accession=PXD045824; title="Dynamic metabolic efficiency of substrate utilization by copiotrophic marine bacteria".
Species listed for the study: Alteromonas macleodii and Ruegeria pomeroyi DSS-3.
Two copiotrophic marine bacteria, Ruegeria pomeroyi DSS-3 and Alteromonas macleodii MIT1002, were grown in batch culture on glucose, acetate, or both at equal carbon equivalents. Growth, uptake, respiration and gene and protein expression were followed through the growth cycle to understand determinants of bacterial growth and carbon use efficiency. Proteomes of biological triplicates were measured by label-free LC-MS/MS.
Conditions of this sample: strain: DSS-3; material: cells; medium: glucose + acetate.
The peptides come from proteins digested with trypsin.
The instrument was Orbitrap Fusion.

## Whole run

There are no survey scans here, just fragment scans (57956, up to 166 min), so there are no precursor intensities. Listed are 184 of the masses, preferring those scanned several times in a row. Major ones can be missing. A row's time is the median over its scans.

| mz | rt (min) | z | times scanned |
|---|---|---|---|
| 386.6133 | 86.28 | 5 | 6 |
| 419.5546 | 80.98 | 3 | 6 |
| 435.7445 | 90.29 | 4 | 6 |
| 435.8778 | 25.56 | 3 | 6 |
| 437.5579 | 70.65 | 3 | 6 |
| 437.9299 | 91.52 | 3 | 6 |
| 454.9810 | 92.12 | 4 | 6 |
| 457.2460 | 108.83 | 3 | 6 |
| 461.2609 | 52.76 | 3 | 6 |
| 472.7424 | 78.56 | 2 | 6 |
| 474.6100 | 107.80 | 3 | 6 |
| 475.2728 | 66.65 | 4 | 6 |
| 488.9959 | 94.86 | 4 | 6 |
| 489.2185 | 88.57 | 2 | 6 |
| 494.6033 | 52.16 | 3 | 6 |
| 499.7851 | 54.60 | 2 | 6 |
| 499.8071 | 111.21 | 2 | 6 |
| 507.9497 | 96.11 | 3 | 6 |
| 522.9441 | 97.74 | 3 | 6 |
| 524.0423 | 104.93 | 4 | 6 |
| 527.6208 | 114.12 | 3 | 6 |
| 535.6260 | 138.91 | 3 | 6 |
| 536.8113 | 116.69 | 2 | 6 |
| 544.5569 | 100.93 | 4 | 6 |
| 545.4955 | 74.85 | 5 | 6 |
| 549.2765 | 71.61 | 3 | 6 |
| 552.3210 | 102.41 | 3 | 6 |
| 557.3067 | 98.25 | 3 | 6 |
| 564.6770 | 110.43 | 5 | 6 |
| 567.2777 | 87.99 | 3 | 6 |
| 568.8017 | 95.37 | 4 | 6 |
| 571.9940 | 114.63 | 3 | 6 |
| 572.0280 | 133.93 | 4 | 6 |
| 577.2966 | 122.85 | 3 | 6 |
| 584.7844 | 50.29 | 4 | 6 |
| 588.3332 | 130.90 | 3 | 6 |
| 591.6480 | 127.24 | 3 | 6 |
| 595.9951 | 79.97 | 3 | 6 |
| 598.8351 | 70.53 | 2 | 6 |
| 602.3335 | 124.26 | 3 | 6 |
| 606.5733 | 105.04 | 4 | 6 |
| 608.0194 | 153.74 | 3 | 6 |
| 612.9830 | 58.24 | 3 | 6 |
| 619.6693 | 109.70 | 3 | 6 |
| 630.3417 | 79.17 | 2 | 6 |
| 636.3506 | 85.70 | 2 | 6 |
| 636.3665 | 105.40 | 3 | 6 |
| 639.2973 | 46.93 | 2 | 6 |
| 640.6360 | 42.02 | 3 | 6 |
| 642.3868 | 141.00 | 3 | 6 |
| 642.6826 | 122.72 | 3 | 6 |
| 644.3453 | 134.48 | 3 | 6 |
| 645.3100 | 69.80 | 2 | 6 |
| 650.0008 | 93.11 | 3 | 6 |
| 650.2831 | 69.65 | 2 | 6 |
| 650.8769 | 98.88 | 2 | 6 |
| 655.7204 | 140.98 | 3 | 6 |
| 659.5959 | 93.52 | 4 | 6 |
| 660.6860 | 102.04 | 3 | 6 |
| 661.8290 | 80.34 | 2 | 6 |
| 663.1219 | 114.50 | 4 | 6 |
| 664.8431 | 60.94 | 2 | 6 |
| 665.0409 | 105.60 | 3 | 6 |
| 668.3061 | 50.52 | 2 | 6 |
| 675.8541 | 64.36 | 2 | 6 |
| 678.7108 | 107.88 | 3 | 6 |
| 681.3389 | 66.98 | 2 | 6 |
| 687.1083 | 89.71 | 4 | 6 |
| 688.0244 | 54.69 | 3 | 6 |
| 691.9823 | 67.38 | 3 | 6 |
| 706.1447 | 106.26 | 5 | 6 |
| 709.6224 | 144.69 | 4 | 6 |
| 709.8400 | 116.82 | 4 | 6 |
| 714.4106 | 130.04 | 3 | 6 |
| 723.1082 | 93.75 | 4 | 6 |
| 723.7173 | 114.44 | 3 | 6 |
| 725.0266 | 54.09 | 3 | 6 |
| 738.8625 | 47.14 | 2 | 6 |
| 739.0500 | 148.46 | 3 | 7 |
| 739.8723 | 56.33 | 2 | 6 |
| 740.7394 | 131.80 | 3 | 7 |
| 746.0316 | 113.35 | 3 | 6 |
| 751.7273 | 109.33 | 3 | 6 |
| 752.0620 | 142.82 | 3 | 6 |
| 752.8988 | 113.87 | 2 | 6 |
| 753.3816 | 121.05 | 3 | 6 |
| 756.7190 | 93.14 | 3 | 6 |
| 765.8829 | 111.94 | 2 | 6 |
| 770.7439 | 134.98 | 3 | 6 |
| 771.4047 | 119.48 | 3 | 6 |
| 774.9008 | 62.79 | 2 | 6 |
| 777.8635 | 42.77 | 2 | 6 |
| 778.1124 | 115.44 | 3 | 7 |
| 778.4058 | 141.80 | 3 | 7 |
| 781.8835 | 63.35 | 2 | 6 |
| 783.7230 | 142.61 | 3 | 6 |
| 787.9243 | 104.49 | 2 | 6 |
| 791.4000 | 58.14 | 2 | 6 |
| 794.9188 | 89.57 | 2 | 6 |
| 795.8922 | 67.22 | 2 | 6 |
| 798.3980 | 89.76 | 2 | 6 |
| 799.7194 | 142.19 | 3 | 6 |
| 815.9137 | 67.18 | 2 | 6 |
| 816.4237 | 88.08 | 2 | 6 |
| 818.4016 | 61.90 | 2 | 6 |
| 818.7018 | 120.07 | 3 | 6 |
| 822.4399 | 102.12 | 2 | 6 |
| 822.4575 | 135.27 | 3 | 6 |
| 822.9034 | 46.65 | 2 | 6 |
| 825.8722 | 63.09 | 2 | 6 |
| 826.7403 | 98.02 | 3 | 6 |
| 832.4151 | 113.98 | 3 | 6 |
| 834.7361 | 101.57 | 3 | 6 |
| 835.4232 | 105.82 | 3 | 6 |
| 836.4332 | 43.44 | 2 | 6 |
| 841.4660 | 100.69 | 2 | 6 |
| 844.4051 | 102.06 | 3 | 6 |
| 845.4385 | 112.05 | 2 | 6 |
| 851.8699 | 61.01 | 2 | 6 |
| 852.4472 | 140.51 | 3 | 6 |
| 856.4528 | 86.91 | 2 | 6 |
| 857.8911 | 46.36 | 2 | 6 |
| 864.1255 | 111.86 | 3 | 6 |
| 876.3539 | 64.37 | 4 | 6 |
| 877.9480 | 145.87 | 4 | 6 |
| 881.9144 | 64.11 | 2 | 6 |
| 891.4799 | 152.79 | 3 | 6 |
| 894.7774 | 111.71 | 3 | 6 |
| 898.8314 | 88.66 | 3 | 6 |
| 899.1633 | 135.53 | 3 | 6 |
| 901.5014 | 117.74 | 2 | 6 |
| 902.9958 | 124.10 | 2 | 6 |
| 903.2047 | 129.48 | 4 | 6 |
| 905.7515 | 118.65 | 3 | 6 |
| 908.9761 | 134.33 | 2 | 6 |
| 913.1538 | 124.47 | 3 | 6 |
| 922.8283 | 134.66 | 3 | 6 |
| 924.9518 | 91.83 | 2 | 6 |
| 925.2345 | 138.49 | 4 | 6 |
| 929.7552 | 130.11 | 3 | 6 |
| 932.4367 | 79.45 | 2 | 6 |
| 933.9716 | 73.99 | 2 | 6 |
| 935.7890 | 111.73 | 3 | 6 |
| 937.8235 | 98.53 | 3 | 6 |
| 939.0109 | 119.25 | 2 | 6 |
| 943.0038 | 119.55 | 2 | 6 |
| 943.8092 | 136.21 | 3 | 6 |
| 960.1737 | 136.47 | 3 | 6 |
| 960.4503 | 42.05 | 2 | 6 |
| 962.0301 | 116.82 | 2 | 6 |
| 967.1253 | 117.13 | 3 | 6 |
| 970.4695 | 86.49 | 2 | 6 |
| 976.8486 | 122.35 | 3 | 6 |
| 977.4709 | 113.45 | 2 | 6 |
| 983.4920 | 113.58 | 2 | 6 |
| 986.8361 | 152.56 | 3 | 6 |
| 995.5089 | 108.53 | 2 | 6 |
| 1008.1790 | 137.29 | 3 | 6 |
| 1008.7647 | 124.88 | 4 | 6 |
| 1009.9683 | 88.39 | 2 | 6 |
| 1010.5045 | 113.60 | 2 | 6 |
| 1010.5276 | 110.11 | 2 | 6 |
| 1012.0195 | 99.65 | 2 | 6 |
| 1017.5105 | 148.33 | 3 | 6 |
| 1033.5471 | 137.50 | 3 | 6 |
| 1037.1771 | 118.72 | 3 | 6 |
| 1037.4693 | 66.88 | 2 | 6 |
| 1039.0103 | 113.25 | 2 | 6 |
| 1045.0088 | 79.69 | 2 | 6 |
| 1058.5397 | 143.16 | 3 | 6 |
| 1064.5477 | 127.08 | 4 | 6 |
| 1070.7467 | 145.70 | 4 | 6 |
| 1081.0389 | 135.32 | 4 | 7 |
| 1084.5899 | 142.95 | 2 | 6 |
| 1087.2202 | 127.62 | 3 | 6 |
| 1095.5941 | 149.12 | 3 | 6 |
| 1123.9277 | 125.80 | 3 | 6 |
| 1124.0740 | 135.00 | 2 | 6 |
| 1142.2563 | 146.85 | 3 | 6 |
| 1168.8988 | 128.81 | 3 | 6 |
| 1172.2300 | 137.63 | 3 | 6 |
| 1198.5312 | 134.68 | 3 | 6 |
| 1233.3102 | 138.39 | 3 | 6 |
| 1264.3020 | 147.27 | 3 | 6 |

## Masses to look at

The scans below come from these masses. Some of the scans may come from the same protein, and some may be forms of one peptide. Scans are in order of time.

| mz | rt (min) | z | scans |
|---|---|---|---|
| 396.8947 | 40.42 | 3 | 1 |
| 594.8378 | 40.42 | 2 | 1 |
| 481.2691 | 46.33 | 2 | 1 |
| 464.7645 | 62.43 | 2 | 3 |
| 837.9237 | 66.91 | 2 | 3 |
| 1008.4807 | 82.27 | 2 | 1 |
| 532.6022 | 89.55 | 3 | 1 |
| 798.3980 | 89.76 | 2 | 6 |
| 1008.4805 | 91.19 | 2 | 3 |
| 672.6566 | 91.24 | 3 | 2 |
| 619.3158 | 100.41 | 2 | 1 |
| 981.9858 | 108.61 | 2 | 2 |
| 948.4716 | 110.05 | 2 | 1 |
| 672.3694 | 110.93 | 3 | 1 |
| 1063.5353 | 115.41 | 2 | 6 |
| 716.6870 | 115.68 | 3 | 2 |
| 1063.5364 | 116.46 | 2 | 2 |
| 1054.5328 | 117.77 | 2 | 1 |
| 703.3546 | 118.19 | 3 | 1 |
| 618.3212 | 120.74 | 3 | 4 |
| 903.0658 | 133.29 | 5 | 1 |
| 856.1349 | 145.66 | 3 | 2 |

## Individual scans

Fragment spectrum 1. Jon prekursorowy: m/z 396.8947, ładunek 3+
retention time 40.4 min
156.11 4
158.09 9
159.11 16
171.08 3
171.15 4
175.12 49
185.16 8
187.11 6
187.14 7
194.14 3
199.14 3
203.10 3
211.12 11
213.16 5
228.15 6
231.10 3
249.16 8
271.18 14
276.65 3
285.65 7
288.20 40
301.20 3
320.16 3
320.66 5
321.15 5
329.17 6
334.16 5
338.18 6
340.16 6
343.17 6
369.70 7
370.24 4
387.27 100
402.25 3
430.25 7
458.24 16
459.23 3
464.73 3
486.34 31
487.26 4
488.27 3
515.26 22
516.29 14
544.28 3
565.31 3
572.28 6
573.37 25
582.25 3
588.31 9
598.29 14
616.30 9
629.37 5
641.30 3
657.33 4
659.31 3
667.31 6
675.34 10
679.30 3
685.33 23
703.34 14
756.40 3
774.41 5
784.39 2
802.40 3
Fragment ions: 158.09 (y1-NH3); 159.11 (internal SV-CO); 171.15 (internal VV-CO); 175.12 (y1); 185.16 (internal VL-CO); 187.11 (internal SV); 194.14 (y3++); 199.14 (internal VV); 203.10 (internal TE-CO); 211.12 (b2-NH3); 213.16 (internal VL); 228.15 (b2); 231.10 (internal TE); 271.18 (y2-NH3); 288.20 (y2); 301.20 (a3); 343.17 (b7-H2O++); 370.24 (y3-NH3); 387.27 (y3); 458.24 (b4); 486.34 (y4); 487.26 (a5); 515.26 (b5); 573.37 (y5); 588.31 (a6); 598.29 (b6-H2O); 616.30 (b6); 675.34 (a7); 685.33 (b7-H2O); 703.34 (b7); 774.41 (a8); 784.39 (b8-H2O); 802.40 (b8)
Peptide matches:
* ARTEGTSVVLR (prob. 99%)

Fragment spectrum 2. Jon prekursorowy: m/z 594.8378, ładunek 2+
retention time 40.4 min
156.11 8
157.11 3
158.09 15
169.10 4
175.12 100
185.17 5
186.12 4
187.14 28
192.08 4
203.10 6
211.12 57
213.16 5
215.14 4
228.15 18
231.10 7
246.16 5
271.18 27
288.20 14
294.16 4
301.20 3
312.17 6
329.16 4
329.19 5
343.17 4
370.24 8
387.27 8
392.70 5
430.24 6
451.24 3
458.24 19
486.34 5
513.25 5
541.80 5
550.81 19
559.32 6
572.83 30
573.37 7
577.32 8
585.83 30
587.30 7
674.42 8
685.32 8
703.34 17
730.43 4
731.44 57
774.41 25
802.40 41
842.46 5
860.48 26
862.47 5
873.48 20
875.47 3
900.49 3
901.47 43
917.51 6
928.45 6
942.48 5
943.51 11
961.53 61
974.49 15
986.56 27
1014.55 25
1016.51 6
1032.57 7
The same neutral mass as scan 1, at another charge and at about the same time. Shared peaks include scan 1's b4, b7, b8, y1, y2, y3, y4 and y5.
Fragment ions: 157.11 (y1-H2O); 158.09 (y1-NH3); 175.12 (y1); 185.17 (internal VL-CO); 203.10 (internal TE-CO); 211.12 (b2-NH3); 213.16 (internal VL); 228.15 (b2); 231.10 (internal TE); 271.18 (y2-NH3); 288.20 (y2); 301.20 (a3); 312.17 (b3-NH3); 329.19 (b3); 343.17 (b7-H2O++); 370.24 (y3-NH3); 387.27 (y3); 392.70 (b8-H2O++); 430.24 (a4); 451.24 (b9++); 458.24 (b4); 486.34 (y4); 550.81 (y10-NH3++); 559.32 (y10++); 573.37 (y5); 585.83 (precursor-H2O++); 674.42 (y6); 685.32 (b7-H2O); 703.34 (b7); 731.44 (y7); 774.41 (a8); 802.40 (b8); 860.48 (y8); 873.48 (a9); 901.47 (b9); 943.51 (y9-H2O); 961.53 (y9); 986.56 (a10); 1014.55 (b10)
Peptide matches:
* ARTEGTSVVLR (prob. 99%)

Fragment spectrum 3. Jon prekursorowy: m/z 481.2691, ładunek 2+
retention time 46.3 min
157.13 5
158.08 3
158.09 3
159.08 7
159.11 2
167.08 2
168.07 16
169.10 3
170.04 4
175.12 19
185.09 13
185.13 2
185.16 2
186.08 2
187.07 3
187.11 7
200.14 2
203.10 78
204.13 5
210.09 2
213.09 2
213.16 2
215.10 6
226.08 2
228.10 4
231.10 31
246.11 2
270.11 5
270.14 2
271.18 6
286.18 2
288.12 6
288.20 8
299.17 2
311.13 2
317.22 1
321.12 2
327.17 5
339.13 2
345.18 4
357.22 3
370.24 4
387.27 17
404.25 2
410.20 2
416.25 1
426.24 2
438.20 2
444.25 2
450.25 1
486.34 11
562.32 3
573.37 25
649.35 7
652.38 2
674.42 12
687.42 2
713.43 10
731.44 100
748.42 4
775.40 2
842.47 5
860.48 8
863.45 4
Compared with scan 2, the neutral mass is about 227.14 Da lighter. Shared peaks include scan 2's y1, y2, y3, y4, y5, y6, y7 and y8. Moved by the same mass: that scan's b4 to 231.10 (b2 here).
Fragment ions: 158.09 (y1-NH3); 159.08 (internal GT); 159.11 (internal SV-CO); 169.10 (internal SV-H2O); 175.12 (y1); 185.16 (internal VL-CO); 187.07 (internal EG); 187.11 (internal SV); 203.10 (a2); 213.09 (b2-H2O); 213.16 (internal VL); 228.10 (internal GTS-H2O); 231.10 (b2); 246.11 (internal GTS); 270.11 (b3-H2O); 271.18 (y2-NH3); 286.18 (internal SVV); 288.12 (b3); 288.20 (y2); 345.18 (internal GTSV); 357.22 (y7-H2O++); 370.24 (y3-NH3); 387.27 (y3); 486.34 (y4); 573.37 (y5); 674.42 (y6); 713.43 (y7-H2O); 731.44 (y7); 842.47 (y8-H2O); 860.48 (y8)
Peptide matches:
* TEGTSVVLR (prob. 99%)
Likely interfering peptide: VDVSGTSIGK (2+, m/z 481.76): 204.13 (y2); 215.10 (b2); 317.22 (y3); 404.25 (y4); 562.32 (y6); 649.35 (y7); 748.42 (y8); 863.45 (y9)

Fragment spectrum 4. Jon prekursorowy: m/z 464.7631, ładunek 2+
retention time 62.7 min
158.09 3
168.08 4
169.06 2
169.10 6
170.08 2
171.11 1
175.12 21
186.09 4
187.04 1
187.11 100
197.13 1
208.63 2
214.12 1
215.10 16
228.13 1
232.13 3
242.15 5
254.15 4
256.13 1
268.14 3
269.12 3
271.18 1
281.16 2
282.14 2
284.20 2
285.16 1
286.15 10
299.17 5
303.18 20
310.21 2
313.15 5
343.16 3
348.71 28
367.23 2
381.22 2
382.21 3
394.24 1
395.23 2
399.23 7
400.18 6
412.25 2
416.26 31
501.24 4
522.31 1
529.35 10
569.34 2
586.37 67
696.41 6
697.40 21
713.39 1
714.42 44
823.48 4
Fragment ions: 158.09 (y1-NH3); 171.11 (internal GI); 175.12 (y1); 186.09 (internal QG); 187.11 (a2); 215.10 (b2); 228.13 (internal VQ); 242.15 (internal LQ); 284.20 (internal GIL); 285.16 (y2-H2O); 286.15 (y2-NH3); 299.17 (internal QGI); 303.18 (y2); 343.16 (b3); 399.23 (y3-NH3); 400.18 (b4); 412.25 (internal QGIL); 416.26 (y3); 529.35 (y4); 569.34 (y5-NH3); 586.37 (y5); 697.40 (y6-NH3); 714.42 (y6)
Peptide matches:
* DVQGILQR (prob. 99%)

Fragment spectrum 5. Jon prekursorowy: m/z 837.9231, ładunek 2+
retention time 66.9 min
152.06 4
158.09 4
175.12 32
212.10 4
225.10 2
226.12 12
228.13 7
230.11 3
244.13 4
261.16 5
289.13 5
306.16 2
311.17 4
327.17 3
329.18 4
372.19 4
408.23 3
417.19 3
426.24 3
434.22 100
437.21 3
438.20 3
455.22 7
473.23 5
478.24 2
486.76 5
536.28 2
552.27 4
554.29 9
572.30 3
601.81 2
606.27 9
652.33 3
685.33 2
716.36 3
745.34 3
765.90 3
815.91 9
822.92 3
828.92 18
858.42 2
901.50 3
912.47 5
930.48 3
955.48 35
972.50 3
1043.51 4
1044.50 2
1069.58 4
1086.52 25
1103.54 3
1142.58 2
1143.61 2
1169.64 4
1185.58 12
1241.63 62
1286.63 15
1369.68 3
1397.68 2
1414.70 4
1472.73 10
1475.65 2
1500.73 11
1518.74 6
Fragment ions: 158.09 (y1-NH3); 175.12 (y1); 212.10 (internal QT-H2O); 226.12 (b3-H2O); 228.13 (internal VQ); 230.11 (internal QT); 244.13 (b3); 289.13 (y2-NH3); 306.16 (y2); 311.17 (internal VQT-H2O); 329.18 (internal VQT); 372.19 (b4); 417.19 (y4-NH3); 434.22 (y4); 455.22 (b5-H2O); 473.23 (b5); 478.24 (y9-NH3++); 486.76 (y9++); 552.27 (y10++); 554.29 (b6-H2O); 572.30 (b6); 601.81 (y11++); 606.27 (y6); 652.33 (y12++); 685.33 (b7-H2O); 716.36 (y13++); 745.34 (y7-NH3); 765.90 (y14++); 828.92 (precursor-H2O++); 858.42 (y8-NH3); 955.48 (y9-NH3); 972.50 (y9); 1069.58 (b10); 1086.52 (y10-NH3); 1103.54 (y10); 1185.58 (y11-NH3); 1241.63 (b12); 1286.63 (y12-NH3); 1369.68 (b14); 1414.70 (y13-NH3); 1472.73 (a15); 1500.73 (b15)
Peptide matches:
* GSVQTVMPLRGDGAMR (prob. 99%)

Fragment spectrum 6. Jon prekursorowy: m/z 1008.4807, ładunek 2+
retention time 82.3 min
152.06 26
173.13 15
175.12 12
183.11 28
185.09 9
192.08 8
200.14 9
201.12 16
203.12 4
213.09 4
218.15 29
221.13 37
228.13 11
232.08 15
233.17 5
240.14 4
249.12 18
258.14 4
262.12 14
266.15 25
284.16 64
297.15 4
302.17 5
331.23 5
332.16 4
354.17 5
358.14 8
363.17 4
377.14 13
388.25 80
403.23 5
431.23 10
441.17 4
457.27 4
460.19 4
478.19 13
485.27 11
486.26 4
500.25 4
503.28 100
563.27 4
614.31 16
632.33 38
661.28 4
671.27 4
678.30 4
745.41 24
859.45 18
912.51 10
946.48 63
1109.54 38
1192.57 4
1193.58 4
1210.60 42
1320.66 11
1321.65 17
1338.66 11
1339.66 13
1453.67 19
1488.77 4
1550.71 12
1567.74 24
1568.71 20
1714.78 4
Fragment ions: 173.13 (a2); 183.11 (b2-H2O); 200.14 (y2-H2O); 201.12 (b2); 218.15 (y2); 221.13 (internal TF-CO); 228.13 (internal NL); 249.12 (internal TF); 262.12 (internal FN); 284.16 (b3-H2O); 302.17 (b3); 331.23 (y3); 358.14 (internal NDQ); 363.17 (internal TFN); 377.14 (internal FND); 388.25 (y4); 431.23 (b4-H2O); 478.19 (internal TFND); 485.27 (y5-H2O); 486.26 (y5-NH3); 503.28 (y5); 614.31 (y6-H2O); 632.33 (y6); 661.28 (b6-NH3); 678.30 (b6); 745.41 (y7); 859.45 (y8); 946.48 (y9); 1109.54 (y10); 1210.60 (y11); 1338.66 (y12); 1339.66 (y12 M+1); 1453.67 (y13); 1550.71 (y14-NH3); 1714.78 (y15)
Peptide matches:
* VTTFNDQTYSNLEDGLAK (prob. 99%)

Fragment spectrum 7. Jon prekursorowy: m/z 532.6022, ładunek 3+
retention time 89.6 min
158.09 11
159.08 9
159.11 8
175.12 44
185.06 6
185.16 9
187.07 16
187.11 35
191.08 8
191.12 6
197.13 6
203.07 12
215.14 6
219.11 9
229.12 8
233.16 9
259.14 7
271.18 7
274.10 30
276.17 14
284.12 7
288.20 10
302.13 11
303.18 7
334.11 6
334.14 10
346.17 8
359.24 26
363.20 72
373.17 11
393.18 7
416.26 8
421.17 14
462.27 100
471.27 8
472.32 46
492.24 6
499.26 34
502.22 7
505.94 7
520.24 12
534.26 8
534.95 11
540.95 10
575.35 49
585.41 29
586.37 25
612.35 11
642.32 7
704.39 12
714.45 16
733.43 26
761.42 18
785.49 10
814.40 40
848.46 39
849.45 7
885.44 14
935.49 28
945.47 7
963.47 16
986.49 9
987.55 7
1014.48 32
Fragment ions: 158.09 (y1-NH3); 159.08 (internal DA-CO); 159.11 (a2); 175.12 (y1); 185.06 (internal SD-H2O); 187.07 (internal DA); 187.11 (b2); 191.12 (internal AF-CO); 203.07 (internal SD); 219.11 (internal AF); 229.12 (internal LD); 259.14 (y2-NH3); 274.10 (internal SDA); 276.17 (y2); 284.12 (b3-H2O); 302.13 (b3); 334.14 (internal DAF); 346.17 (y3-NH3); 363.20 (y3); 373.17 (b4); 421.17 (internal SDAF); 462.27 (y4); 492.24 (a5); 520.24 (b5); 575.35 (y5); 704.39 (y6); 761.42 (y7); 945.47 (y9-H2O); 963.47 (y9)
Peptide matches:
* VSDAFLDSGEIVSTR (prob. 99%)

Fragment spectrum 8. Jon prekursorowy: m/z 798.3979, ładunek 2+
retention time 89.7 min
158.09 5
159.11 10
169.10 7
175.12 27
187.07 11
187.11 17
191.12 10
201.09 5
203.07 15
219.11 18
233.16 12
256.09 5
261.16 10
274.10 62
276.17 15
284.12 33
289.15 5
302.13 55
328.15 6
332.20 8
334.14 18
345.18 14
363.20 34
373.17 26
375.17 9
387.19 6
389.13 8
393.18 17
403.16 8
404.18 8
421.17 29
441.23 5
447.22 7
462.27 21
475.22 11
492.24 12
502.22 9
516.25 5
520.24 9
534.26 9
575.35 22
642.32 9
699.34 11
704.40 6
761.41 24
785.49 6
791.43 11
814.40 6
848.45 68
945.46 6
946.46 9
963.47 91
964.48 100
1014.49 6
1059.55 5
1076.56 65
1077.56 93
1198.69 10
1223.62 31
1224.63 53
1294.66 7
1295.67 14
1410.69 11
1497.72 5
Same neutral mass as scan 7, in a different charge state and at about the same time. Recurring here: scan 7's y1, y2, y3, y4, y5, y6, y7 and y9.
Fragment ions: 158.09 (y1-NH3); 159.11 (a2); 169.10 (b2-H2O); 175.12 (y1); 187.07 (internal DA); 187.11 (b2); 191.12 (internal AF-CO); 203.07 (internal SD); 219.11 (internal AF); 233.16 (internal FL-CO); 256.09 (internal SDA-H2O); 261.16 (internal FL); 274.10 (internal SDA); 276.17 (y2); 284.12 (b3-H2O); 302.13 (b3); 332.20 (internal AFL); 334.14 (internal DAF); 345.18 (a4); 363.20 (y3); 373.17 (b4); 387.19 (internal SGEI); 389.13 (internal DSGE); 421.17 (internal SDAF); 447.22 (internal DAFL); 462.27 (y4); 492.24 (a5); 520.24 (b5); 575.35 (y5); 704.40 (y6); 761.41 (y7); 848.45 (y8); 945.46 (y9-H2O); 963.47 (y9); 964.48 (y9 M+1); 1076.56 (y10); 1223.62 (y11); 1294.66 (y12)
Peptide matches:
* VSDAFLDSGEIVSTR (prob. 99%)

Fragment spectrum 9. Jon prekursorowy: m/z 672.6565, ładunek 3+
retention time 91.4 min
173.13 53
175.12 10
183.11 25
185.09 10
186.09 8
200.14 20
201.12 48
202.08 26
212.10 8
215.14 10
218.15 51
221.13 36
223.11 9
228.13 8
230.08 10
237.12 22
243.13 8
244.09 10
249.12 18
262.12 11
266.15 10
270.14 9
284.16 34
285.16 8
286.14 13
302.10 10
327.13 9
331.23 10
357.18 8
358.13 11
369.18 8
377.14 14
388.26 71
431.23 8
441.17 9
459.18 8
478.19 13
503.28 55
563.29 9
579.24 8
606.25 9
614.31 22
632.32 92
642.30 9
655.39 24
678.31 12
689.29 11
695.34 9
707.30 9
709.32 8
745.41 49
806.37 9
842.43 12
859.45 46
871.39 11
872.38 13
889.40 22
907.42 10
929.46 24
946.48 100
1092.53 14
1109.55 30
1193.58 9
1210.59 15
Same neutral mass as scan 6, at another charge, but 9 min later. The peaks in common include scan 6's y4, y5, y6, y7, y8, y9, y10 and y11.
Fragment ions: 173.13 (a2); 183.11 (b2-H2O); 200.14 (y2-H2O); 201.12 (b2); 202.08 (internal SN); 215.14 (internal LE-CO); 218.15 (y2); 221.13 (internal TF-CO); 228.13 (internal NL); 230.08 (internal ND); 243.13 (internal LE); 244.09 (internal DQ); 249.12 (internal TF); 262.12 (internal FN); 284.16 (b3-H2O); 286.14 (internal DGL); 302.10 (internal EDG); 331.23 (y3); 357.18 (internal NLE); 377.14 (internal FND); 388.26 (y4); 431.23 (b4-H2O); 459.18 (internal NDQT); 478.19 (internal TFND); 503.28 (y5); 563.29 (b5); 614.31 (y6-H2O); 632.32 (y6); 678.31 (b6); 745.41 (y7); 806.37 (b7); 842.43 (y8-NH3); 859.45 (y8); 889.40 (b8-H2O); 907.42 (b8); 929.46 (y9-NH3); 946.48 (y9); 1092.53 (y10-NH3); 1109.55 (y10); 1193.58 (y11-NH3); 1210.59 (y11)
Peptide matches:
* VTTFNDQTYSNLEDGLAK (prob. 99%)

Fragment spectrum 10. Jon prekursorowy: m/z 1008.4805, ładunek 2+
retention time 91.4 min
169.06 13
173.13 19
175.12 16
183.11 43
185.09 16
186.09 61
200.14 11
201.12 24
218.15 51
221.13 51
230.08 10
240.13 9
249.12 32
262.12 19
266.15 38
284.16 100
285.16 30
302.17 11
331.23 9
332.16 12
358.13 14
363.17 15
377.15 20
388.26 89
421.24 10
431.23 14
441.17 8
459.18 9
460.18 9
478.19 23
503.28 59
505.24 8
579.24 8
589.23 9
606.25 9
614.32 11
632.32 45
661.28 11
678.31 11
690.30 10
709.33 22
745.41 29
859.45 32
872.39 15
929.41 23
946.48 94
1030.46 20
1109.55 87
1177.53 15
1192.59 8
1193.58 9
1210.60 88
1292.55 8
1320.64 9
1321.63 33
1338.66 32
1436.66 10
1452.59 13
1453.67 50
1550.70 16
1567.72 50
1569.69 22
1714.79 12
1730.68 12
The same precursor as scan 6, but 9 min later. Shared peaks include scan 6's y7, y8, y9, y10, y11, y12, y13 and y15.
Fragment ions: 173.13 (a2); 183.11 (b2-H2O); 200.14 (y2-H2O); 201.12 (b2); 218.15 (y2); 221.13 (internal TF-CO); 230.08 (internal ND); 249.12 (internal TF); 262.12 (internal FN); 284.16 (b3-H2O); 302.17 (b3); 331.23 (y3); 358.13 (internal NDQ); 363.17 (internal TFN); 377.15 (internal FND); 388.26 (y4); 431.23 (b4-H2O); 459.18 (internal NDQT); 478.19 (internal TFND); 503.28 (y5); 614.32 (y6-H2O); 632.32 (y6); 661.28 (b6-NH3); 678.31 (b6); 745.41 (y7); 859.45 (y8); 946.48 (y9); 1109.55 (y10); 1192.59 (y11-H2O); 1193.58 (y11-NH3); 1210.60 (y11); 1320.64 (y12-H2O); 1321.63 (y12-NH3); 1338.66 (y12); 1436.66 (y13-NH3); 1453.67 (y13); 1550.70 (y14-NH3); 1567.72 (y14); 1714.79 (y15)
Peptide matches:
* VTTFNDQTYSNLEDGLAK (prob. 99%)

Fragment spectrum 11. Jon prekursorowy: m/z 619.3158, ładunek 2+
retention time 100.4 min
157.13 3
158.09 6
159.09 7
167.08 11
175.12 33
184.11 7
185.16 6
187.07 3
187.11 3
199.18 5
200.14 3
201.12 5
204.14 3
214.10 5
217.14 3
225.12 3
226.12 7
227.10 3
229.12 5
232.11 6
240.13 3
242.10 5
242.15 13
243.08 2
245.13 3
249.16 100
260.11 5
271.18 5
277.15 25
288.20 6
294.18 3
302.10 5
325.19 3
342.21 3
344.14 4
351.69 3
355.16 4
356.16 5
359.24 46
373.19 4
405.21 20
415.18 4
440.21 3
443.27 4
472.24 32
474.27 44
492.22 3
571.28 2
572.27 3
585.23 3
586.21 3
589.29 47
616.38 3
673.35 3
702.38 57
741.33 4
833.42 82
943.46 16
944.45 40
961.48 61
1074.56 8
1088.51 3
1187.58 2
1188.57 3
Fragment ions: 158.09 (y1-NH3); 175.12 (y1); 187.07 (internal DA); 201.12 (internal LD-CO); 217.14 (internal ML-CO); 229.12 (internal LD); 232.11 (internal QM-CO); 242.15 (internal LQ); 245.13 (internal ML); 249.16 (a2); 260.11 (internal QM); 271.18 (y2-NH3); 277.15 (b2); 288.20 (y2); 302.10 (internal DDA); 342.21 (y3-NH3); 344.14 (internal LDD); 351.69 (y6++); 359.24 (y3); 373.19 (internal LQM); 405.21 (b3); 472.24 (y8-H2O++); 474.27 (y4); 571.28 (y5-H2O); 572.27 (y5-NH3); 589.29 (y5); 702.38 (y6); 833.42 (y7); 943.46 (y8-H2O); 944.45 (y8-NH3); 961.48 (y8); 1074.56 (y9)
Peptide matches:
* YLQMLDDALR (prob. 99%)

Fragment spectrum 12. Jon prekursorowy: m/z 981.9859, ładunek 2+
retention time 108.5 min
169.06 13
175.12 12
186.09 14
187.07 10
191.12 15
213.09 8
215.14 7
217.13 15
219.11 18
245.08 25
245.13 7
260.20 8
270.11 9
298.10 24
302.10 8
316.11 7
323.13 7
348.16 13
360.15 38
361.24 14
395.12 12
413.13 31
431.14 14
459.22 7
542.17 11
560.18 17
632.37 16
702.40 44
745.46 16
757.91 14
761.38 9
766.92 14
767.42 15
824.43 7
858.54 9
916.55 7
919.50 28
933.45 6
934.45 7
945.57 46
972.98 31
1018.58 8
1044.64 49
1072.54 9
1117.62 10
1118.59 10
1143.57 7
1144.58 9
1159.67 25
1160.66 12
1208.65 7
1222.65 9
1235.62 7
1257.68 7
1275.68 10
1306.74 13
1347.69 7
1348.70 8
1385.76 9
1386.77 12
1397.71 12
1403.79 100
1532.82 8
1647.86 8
Fragment ions: 169.06 (b2-H2O); 187.07 (b2); 215.14 (internal TI); 217.13 (internal PF-CO); 245.08 (internal ED); 245.13 (internal PF); 260.20 (y2); 298.10 (b3-H2O); 302.10 (internal GED); 316.11 (b3); 360.15 (internal PFD); 361.24 (y3); 413.13 (b4-H2O); 431.14 (b4); 459.22 (internal PFDV); 542.17 (b5-H2O); 560.18 (b5); 632.37 (y5); 702.40 (y12++); 745.46 (y6); 757.91 (y13-H2O++); 766.92 (y13++); 767.42 (y13++ M+1); 824.43 (y14++); 858.54 (y7); 945.57 (y8); 972.98 (precursor-H2O++); 1044.64 (y9); 1159.67 (y10); 1306.74 (y11); 1403.79 (y12); 1532.82 (y13); 1647.86 (y14)
Peptide matches:
* EGEDEPFDVSIIRDTIK (prob. 99%)

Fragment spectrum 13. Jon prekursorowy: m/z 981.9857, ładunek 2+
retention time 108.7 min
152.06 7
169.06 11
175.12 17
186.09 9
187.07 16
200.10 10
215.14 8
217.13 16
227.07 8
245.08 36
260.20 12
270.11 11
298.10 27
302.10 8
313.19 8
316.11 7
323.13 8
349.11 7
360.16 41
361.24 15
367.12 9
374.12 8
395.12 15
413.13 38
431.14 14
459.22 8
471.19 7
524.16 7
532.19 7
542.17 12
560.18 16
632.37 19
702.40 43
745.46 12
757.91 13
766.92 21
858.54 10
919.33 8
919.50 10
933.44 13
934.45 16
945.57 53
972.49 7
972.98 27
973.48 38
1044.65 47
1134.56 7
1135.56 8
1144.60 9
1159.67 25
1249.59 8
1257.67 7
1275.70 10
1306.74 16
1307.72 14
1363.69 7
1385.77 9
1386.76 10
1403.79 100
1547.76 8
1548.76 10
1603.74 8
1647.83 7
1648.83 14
The same precursor as scan 12 and at about the same time. Shared peaks include scan 12's y7, y8, y9, y10, y11, y12, y12++ and y13++.
Fragment ions: 169.06 (b2-H2O); 187.07 (b2); 215.14 (internal TI); 227.07 (internal ED-H2O); 245.08 (internal ED); 260.20 (y2); 298.10 (b3-H2O); 302.10 (internal GED); 316.11 (b3); 360.16 (internal PFD); 361.24 (y3); 374.12 (internal EDE); 413.13 (b4-H2O); 431.14 (b4); 459.22 (internal PFDV); 532.19 (a5); 542.17 (b5-H2O); 560.18 (b5); 632.37 (y5); 702.40 (y12++); 745.46 (y6); 757.91 (y13-H2O++); 766.92 (y13++); 858.54 (y7); 919.33 (b8); 945.57 (y8); 972.98 (precursor-H2O++); 973.48 (precursor-NH3++); 1044.65 (y9); 1159.67 (y10); 1306.74 (y11); 1385.77 (y12-H2O); 1386.76 (y12-NH3); 1403.79 (y12)
Peptide matches:
* EGEDEPFDVSIIRDTIK (prob. 99%)

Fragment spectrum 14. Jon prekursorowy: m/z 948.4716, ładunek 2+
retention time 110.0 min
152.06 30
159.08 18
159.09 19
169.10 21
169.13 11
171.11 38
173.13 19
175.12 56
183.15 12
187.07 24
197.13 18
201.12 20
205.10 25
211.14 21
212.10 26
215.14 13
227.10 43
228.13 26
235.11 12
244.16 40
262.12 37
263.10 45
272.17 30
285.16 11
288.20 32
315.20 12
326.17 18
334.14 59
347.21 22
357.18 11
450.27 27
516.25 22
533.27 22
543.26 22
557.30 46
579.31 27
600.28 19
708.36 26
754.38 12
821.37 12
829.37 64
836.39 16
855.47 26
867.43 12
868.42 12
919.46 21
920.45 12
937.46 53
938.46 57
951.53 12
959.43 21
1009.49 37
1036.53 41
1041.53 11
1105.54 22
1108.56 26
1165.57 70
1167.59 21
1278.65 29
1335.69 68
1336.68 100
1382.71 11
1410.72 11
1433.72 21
Fragment ions: 159.08 (a2); 187.07 (b2); 228.13 (internal GGL); 262.12 (internal FGG); 285.16 (internal GGLG); 334.14 (b3); 450.27 (y4); 543.26 (b6-H2O); 579.31 (y5); 600.28 (b7-H2O); 708.36 (y6); 919.46 (y8-H2O); 937.46 (y8); 938.46 (y8 M+1); 1036.53 (y9); 1165.57 (y10); 1278.65 (y11); 1335.69 (y12); 1336.68 (y12 M+1)
Peptide matches:
* GEFGGLGIEVTQEEGFVK (prob. 99%)

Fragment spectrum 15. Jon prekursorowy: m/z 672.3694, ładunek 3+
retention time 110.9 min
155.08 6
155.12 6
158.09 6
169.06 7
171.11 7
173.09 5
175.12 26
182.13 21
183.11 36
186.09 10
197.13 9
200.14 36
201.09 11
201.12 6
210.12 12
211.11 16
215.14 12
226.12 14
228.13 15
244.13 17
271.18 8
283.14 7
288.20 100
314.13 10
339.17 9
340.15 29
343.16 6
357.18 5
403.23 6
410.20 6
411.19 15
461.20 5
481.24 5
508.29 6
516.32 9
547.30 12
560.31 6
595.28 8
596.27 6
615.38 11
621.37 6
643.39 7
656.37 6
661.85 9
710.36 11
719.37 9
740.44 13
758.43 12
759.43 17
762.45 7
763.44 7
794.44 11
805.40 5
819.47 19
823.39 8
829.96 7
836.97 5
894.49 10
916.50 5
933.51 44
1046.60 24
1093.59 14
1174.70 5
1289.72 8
Fragment ions: 158.09 (y1-NH3); 171.11 (internal GI); 173.09 (internal EA-CO); 175.12 (y1); 200.14 (a2); 201.09 (internal EA); 210.12 (b2-H2O); 211.11 (b2-NH3); 228.13 (b2); 244.13 (internal DK); 271.18 (y2-NH3); 288.20 (y2); 339.17 (b3-H2O); 340.15 (b3-NH3); 343.16 (internal GGID); 357.18 (b3); 403.23 (y3); 410.20 (b4-H2O); 411.19 (b4-NH3); 481.24 (b5-H2O); 516.32 (y4); 595.28 (b7-H2O); 596.27 (b7-NH3); 615.38 (y5); 762.45 (y6); 794.44 (y15++); 819.47 (y7); 823.39 (b9-H2O); 829.96 (y16++); 894.49 (y17++); 933.51 (y8); 1046.60 (y9); 1174.70 (y10); 1289.72 (y11)
Peptide matches:
* QVEAAGGIDKINGFVLDLR (prob. 99%)
Likely interfering peptide: ANPTDFYQYFDGTAPTHHLYGLR (4+, m/z 671.82): 186.09 (b2); 508.29 (y4); 621.37 (y5); 758.43 (y6); 1093.59 (y9)

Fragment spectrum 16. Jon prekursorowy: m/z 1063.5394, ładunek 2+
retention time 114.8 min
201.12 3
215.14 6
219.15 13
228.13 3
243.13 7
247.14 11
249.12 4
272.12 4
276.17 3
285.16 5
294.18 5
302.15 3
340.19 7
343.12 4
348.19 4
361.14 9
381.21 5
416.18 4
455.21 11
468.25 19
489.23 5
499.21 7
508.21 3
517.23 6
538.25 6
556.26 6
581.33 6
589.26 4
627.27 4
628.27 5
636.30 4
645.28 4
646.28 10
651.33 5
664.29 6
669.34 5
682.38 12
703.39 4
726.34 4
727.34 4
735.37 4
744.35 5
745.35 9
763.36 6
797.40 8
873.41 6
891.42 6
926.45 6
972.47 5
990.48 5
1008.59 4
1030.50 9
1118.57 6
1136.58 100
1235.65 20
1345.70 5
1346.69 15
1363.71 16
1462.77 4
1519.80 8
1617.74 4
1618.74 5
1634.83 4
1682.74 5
Fragment ions: 201.12 (internal IS); 215.14 (internal TI); 219.15 (a2); 228.13 (internal VQ); 243.13 (internal LE); 247.14 (b2); 249.12 (internal FT); 272.12 (internal DGV); 285.16 (internal GVQ); 294.18 (y2); 340.19 (internal PLE); 348.19 (b3); 361.14 (internal TGSD); 381.21 (y3); 455.21 (internal PLED); 468.25 (y4); 556.26 (internal PLEDT); 581.33 (y5); 589.26 (b6-H2O); 636.30 (a7); 646.28 (b7-H2O); 664.29 (b7); 669.34 (internal PLEDTI); 682.38 (y6); 735.37 (a8); 745.35 (b8-H2O); 763.36 (b8); 797.40 (y7); 873.41 (b9-H2O); 891.42 (b9); 926.45 (y8); 972.47 (b10-H2O); 990.48 (b10); 1118.57 (y10-H2O); 1136.58 (y10); 1235.65 (y11); 1345.70 (y12-H2O); 1346.69 (y12-NH3); 1363.71 (y12); 1462.77 (y13); 1519.80 (y14); 1634.83 (y15)
Peptide matches:
* VFTGSDGVQVPLEDTISSFK (prob. 99%)

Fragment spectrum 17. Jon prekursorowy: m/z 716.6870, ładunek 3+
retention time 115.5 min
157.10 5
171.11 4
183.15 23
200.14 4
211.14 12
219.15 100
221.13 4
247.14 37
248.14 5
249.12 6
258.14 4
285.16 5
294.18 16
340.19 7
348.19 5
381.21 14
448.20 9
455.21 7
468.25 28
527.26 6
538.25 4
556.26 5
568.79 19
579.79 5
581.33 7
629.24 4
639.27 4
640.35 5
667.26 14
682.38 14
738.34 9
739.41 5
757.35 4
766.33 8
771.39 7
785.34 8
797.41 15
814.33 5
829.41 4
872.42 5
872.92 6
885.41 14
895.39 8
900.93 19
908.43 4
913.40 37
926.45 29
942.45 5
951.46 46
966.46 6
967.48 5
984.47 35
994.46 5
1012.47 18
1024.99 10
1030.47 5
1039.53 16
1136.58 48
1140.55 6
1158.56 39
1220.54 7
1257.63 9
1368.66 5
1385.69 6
Fragment ions: no ion series assigned
Peptide matches: no peptide assigned

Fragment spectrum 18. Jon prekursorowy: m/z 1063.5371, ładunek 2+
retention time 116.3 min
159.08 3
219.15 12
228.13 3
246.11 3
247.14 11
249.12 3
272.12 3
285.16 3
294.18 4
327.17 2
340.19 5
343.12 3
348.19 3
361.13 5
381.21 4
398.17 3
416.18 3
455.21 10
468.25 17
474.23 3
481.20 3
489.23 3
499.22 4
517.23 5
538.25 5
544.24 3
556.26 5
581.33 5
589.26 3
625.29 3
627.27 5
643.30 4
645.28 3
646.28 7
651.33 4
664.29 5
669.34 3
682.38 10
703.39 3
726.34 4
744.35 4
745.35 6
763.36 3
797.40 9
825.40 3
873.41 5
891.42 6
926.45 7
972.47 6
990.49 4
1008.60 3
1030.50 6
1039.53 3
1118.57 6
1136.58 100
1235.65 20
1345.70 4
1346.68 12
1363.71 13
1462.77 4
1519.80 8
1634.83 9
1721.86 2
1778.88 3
Same precursor as scan 16, but 2 min later. Recurring here: that scan's y7, y8, y10, y11, y12, y13, y14 and y15.
Fragment ions: 159.08 (internal TG); 219.15 (a2); 228.13 (internal VQ); 246.11 (internal TGS); 247.14 (b2); 249.12 (internal FT); 272.12 (internal DGV); 285.16 (internal GVQ); 294.18 (y2); 340.19 (internal PLE); 348.19 (b3); 361.13 (internal TGSD); 381.21 (y3); 455.21 (internal PLED); 468.25 (y4); 474.23 (b5-H2O); 556.26 (internal PLEDT); 581.33 (y5); 589.26 (b6-H2O); 646.28 (b7-H2O); 664.29 (b7); 669.34 (internal PLEDTI); 682.38 (y6); 745.35 (b8-H2O); 763.36 (b8); 797.40 (y7); 873.41 (b9-H2O); 891.42 (b9); 926.45 (y8); 972.47 (b10-H2O); 990.49 (b10); 1039.53 (y9); 1118.57 (y10-H2O); 1136.58 (y10); 1235.65 (y11); 1345.70 (y12-H2O); 1346.68 (y12-NH3); 1363.71 (y12); 1462.77 (y13); 1519.80 (y14); 1634.83 (y15); 1721.86 (y16); 1778.88 (y17)
Peptide matches:
* VFTGSDGVQVPLEDTISSFK (prob. 99%)

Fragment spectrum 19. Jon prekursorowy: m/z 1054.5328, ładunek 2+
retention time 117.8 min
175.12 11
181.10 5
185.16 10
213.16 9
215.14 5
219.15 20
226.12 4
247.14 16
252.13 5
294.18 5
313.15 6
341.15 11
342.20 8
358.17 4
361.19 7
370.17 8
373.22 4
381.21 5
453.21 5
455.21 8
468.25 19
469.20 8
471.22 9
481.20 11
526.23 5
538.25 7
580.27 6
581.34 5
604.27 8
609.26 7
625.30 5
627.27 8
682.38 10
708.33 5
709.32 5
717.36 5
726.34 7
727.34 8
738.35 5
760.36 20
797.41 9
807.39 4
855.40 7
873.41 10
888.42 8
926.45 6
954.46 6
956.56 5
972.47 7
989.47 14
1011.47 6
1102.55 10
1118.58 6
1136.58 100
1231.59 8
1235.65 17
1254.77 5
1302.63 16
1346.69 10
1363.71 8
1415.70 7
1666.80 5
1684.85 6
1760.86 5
Relative to scan 18, this peptide measures about 18.01 Da lighter. Shared peaks include that scan's y4, y5, y6, y7, y8, y10, y11 and y12. Shifted by that mass: scan 18's b9 to 873.41, b10 to 972.47, y17 to 1760.86.
Fragment ions: 215.14 (internal TI); 219.15 (a2); 247.14 (b2); 294.18 (y2); 341.15 (internal SD(-h2o)GV); 381.21 (y3); 455.21 (internal PLED); 468.25 (y4); 581.34 (y5); 682.38 (y6); 727.34 (b8-H2O); 797.41 (y7); 855.40 (b9-H2O); 873.41 (b9); 926.45 (y8); 954.46 (b10-H2O); 972.47 (b10); 1118.58 (y10-H2O); 1136.58 (y10); 1235.65 (y11); 1346.69 (y12-NH3); 1363.71 (y12); 1760.86 (y17)
Peptide matches:
* VFTGSD(-h2o)GVQVPLEDTISSFK (prob. 75%)
* VFTGS(-h2o)DGVQVPLEDTISSFK (prob. 10%)
* VFT(-h2o)GSDGVQVPLEDTISSFK (prob. 5%)
Too few site-determining ions to place the modification firmly.

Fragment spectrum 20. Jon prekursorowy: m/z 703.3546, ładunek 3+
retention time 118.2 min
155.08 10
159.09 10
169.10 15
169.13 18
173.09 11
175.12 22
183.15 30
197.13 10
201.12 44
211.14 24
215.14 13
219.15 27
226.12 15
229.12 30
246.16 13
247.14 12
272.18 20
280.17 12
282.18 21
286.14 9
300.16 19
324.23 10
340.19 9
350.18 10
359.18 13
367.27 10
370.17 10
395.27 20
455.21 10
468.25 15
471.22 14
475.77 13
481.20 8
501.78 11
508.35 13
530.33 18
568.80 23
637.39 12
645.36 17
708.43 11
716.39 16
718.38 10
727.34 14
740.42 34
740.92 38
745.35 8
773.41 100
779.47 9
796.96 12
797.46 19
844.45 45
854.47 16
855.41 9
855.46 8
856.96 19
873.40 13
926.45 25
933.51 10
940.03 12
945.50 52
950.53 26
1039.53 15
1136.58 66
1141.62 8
Fragment ions: 219.15 (a2); 247.14 (b2); 455.21 (y8-NH3++); 468.25 (y4); 568.80 (y10++); 727.34 (b8-H2O); 745.35 (b8); 855.41 (b9-H2O); 873.40 (b9); 926.45 (y8); 1039.53 (y9); 1136.58 (y10)
Peptide matches:
* VFTGSD(-h2o)GVQVPLEDTISSFK (prob. 25%)
* VFT(-h2o)GSDGVQVPLEDTISSFK (prob. 10%)
Too few site-determining ions to place the modification firmly.

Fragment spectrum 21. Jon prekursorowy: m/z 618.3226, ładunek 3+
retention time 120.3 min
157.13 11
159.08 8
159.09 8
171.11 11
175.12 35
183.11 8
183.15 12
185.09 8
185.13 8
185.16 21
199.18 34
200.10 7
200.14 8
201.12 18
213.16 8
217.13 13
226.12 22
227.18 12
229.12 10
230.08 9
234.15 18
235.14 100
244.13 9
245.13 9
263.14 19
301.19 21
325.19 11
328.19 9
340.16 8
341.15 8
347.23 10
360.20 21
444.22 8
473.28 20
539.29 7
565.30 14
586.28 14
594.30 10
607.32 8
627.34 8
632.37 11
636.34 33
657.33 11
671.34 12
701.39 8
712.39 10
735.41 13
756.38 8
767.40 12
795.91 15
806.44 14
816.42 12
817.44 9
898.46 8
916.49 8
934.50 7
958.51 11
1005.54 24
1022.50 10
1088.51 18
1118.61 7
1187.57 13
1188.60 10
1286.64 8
Fragment ions: 175.12 (y1); 199.18 (a2); 227.18 (b2); 325.19 (internal PQV); 341.15 (internal DPQ); 473.28 (y4); 594.30 (y10++); 636.34 (y5); 756.38 (y13++); 934.50 (b9-NH3); 1088.51 (y9); 1187.57 (y10); 1286.64 (y11)
Peptide matches:
* ILDPQVVGEEHYQVAR (prob. 99%)
Likely interfering peptide: YVNDDKIAQAVASMLSK (3+, m/z 618.32): 234.15 (y2); 263.14 (b2); 347.23 (y3); 565.30 (y5); 735.41 (y7); 806.44 (y8); 1005.54 (y10)

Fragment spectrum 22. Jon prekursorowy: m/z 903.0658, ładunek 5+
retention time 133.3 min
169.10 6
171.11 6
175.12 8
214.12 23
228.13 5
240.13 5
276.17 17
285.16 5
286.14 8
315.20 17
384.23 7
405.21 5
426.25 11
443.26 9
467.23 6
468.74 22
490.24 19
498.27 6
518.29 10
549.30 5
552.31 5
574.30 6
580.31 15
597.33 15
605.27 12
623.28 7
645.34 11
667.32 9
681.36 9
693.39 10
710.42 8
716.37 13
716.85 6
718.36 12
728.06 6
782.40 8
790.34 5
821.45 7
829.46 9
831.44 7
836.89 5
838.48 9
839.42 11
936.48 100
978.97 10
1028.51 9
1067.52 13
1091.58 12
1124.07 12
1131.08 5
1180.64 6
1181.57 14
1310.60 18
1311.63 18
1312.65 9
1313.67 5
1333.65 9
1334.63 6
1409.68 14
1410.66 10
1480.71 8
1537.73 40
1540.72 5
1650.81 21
Fragment ions: no ion series assigned
Peptide matches: unassigned

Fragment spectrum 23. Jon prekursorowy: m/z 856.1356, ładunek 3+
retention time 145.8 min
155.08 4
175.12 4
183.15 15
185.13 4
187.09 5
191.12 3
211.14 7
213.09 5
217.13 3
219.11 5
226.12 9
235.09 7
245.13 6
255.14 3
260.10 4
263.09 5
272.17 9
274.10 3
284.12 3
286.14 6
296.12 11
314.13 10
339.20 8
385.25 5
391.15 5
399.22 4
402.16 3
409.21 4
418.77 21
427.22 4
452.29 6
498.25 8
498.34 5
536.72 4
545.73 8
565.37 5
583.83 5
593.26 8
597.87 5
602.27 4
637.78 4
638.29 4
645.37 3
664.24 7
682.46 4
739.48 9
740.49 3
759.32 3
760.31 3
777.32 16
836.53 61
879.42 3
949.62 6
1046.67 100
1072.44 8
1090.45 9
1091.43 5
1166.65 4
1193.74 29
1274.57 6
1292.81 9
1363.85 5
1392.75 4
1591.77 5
Fragment ions: 155.08 (internal PG); 175.12 (y1); 183.15 (internal LP-CO); 185.13 (internal LA); 211.14 (internal LP); 213.09 (internal PD); 217.13 (internal FP-CO); 226.12 (internal PGA); 235.09 (a2); 245.13 (internal FP); 255.14 (y2-NH3); 260.10 (internal MQ); 263.09 (b2); 272.17 (y2); 274.10 (internal SAD); 296.12 (internal PDT-H2O); 314.13 (internal PDT); 339.20 (internal LPGA); 385.25 (y3); 391.15 (b3); 402.16 (internal QSAD); 418.77 (y8++); 427.22 (internal LPDT); 452.29 (internal PGALL); 498.25 (internal PDTLA); 498.34 (y4); 565.37 (internal PGALLL); 664.24 (b6); 682.46 (y6); 739.48 (y7); 759.32 (b7-H2O); 777.32 (b7); 836.53 (y8); 949.62 (y9); 1046.67 (y10); 1072.44 (b10-H2O); 1090.45 (b10); 1193.74 (y11); 1274.57 (b12); 1292.81 (y12); 1363.85 (y13)
Peptide matches:
* MMQSADLPDTLAVFPLPGALLLPR (prob. 90%)

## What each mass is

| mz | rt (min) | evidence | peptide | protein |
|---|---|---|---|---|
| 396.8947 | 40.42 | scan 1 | ARTEGTSVVLR | Carboxyl-terminal protease family protein (Q5LLV9) |
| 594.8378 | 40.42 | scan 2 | ARTEGTSVVLR | Carboxyl-terminal protease family protein (Q5LLV9) |
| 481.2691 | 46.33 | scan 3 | TEGTSVVLR | Carboxyl-terminal protease family protein (Q5LLV9) |
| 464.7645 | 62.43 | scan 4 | DVQGILQR | atpD |
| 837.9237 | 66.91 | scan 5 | GSVQTVMPLRGDGAMR | Carboxyl-terminal protease family protein (Q5LLV9) |
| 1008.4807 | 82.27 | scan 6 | VTTFNDQTYSNLEDGLAK | Carboxyl-terminal protease family protein (Q5LLV9) |
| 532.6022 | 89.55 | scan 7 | VSDAFLDSGEIVSTR | Carboxyl-terminal protease family protein (Q5LLV9) |
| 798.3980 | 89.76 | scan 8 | VSDAFLDSGEIVSTR | Carboxyl-terminal protease family protein (Q5LLV9) |
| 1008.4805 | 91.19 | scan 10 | VTTFNDQTYSNLEDGLAK | Carboxyl-terminal protease family protein (Q5LLV9) |
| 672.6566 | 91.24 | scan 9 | VTTFNDQTYSNLEDGLAK | Carboxyl-terminal protease family protein (Q5LLV9) |
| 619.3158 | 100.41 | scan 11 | YLQMLDDALR | ATP-dependent protease La domain protein (Q5LMZ0) |
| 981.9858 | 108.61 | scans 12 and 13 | EGEDEPFDVSIIRDTIK | Carboxyl-terminal protease family protein (Q5LLV9) |
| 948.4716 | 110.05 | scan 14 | GEFGGLGIEVTQEEGFVK | Carboxyl-terminal protease family protein (Q5LLV9) |
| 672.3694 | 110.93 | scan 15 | QVEAAGGIDKINGFVLDLR | Carboxyl-terminal protease family protein (Q5LLV9) |
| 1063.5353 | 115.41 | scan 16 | VFTGSDGVQVPLEDTISSFK | atpD |
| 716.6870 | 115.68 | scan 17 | unknown | - |
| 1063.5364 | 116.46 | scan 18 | VFTGSDGVQVPLEDTISSFK | atpD |
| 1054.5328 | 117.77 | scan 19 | VFTGSD(-h2o)GVQVPLEDTISSFK (site uncertain) | atpD |
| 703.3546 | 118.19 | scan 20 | VFTGSD(-h2o)GVQVPLEDTISSFK (only a guess) | atpD, if the peptide is right |
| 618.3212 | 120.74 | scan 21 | ILDPQVVGEEHYQVAR | atpD |
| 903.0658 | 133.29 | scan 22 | unknown | - |
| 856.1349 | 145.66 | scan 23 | MMQSADLPDTLAVFPLPGALLLPR | ATP-dependent protease La domain protein (Q5LMZ0) |

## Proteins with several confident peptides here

- Scans 1, 2, 3, 5, 6, 7, 8, 9, 10, 12, 13, 14 and 15: 8 peptides of Carboxyl-terminal protease family protein (SPO3812, Q5LLV9). These scans cover residues 97-114, 170-186, 192-239, 252-266 and 325-340 of its 443 residues.
- Scans 4, 16, 18, 19 and 21: 3 peptides of ATP synthase subunit beta (atpD, Q5LNP1). These scans cover residues 353-376 and 419-438 of its 474 residues. Scan 20 may belong here too.
- Scans 11 and 23: 2 peptides of ATP-dependent protease La domain protein (SPO3422, Q5LMZ0). These scans cover residues 1-24 and 36-45 of its 214 residues.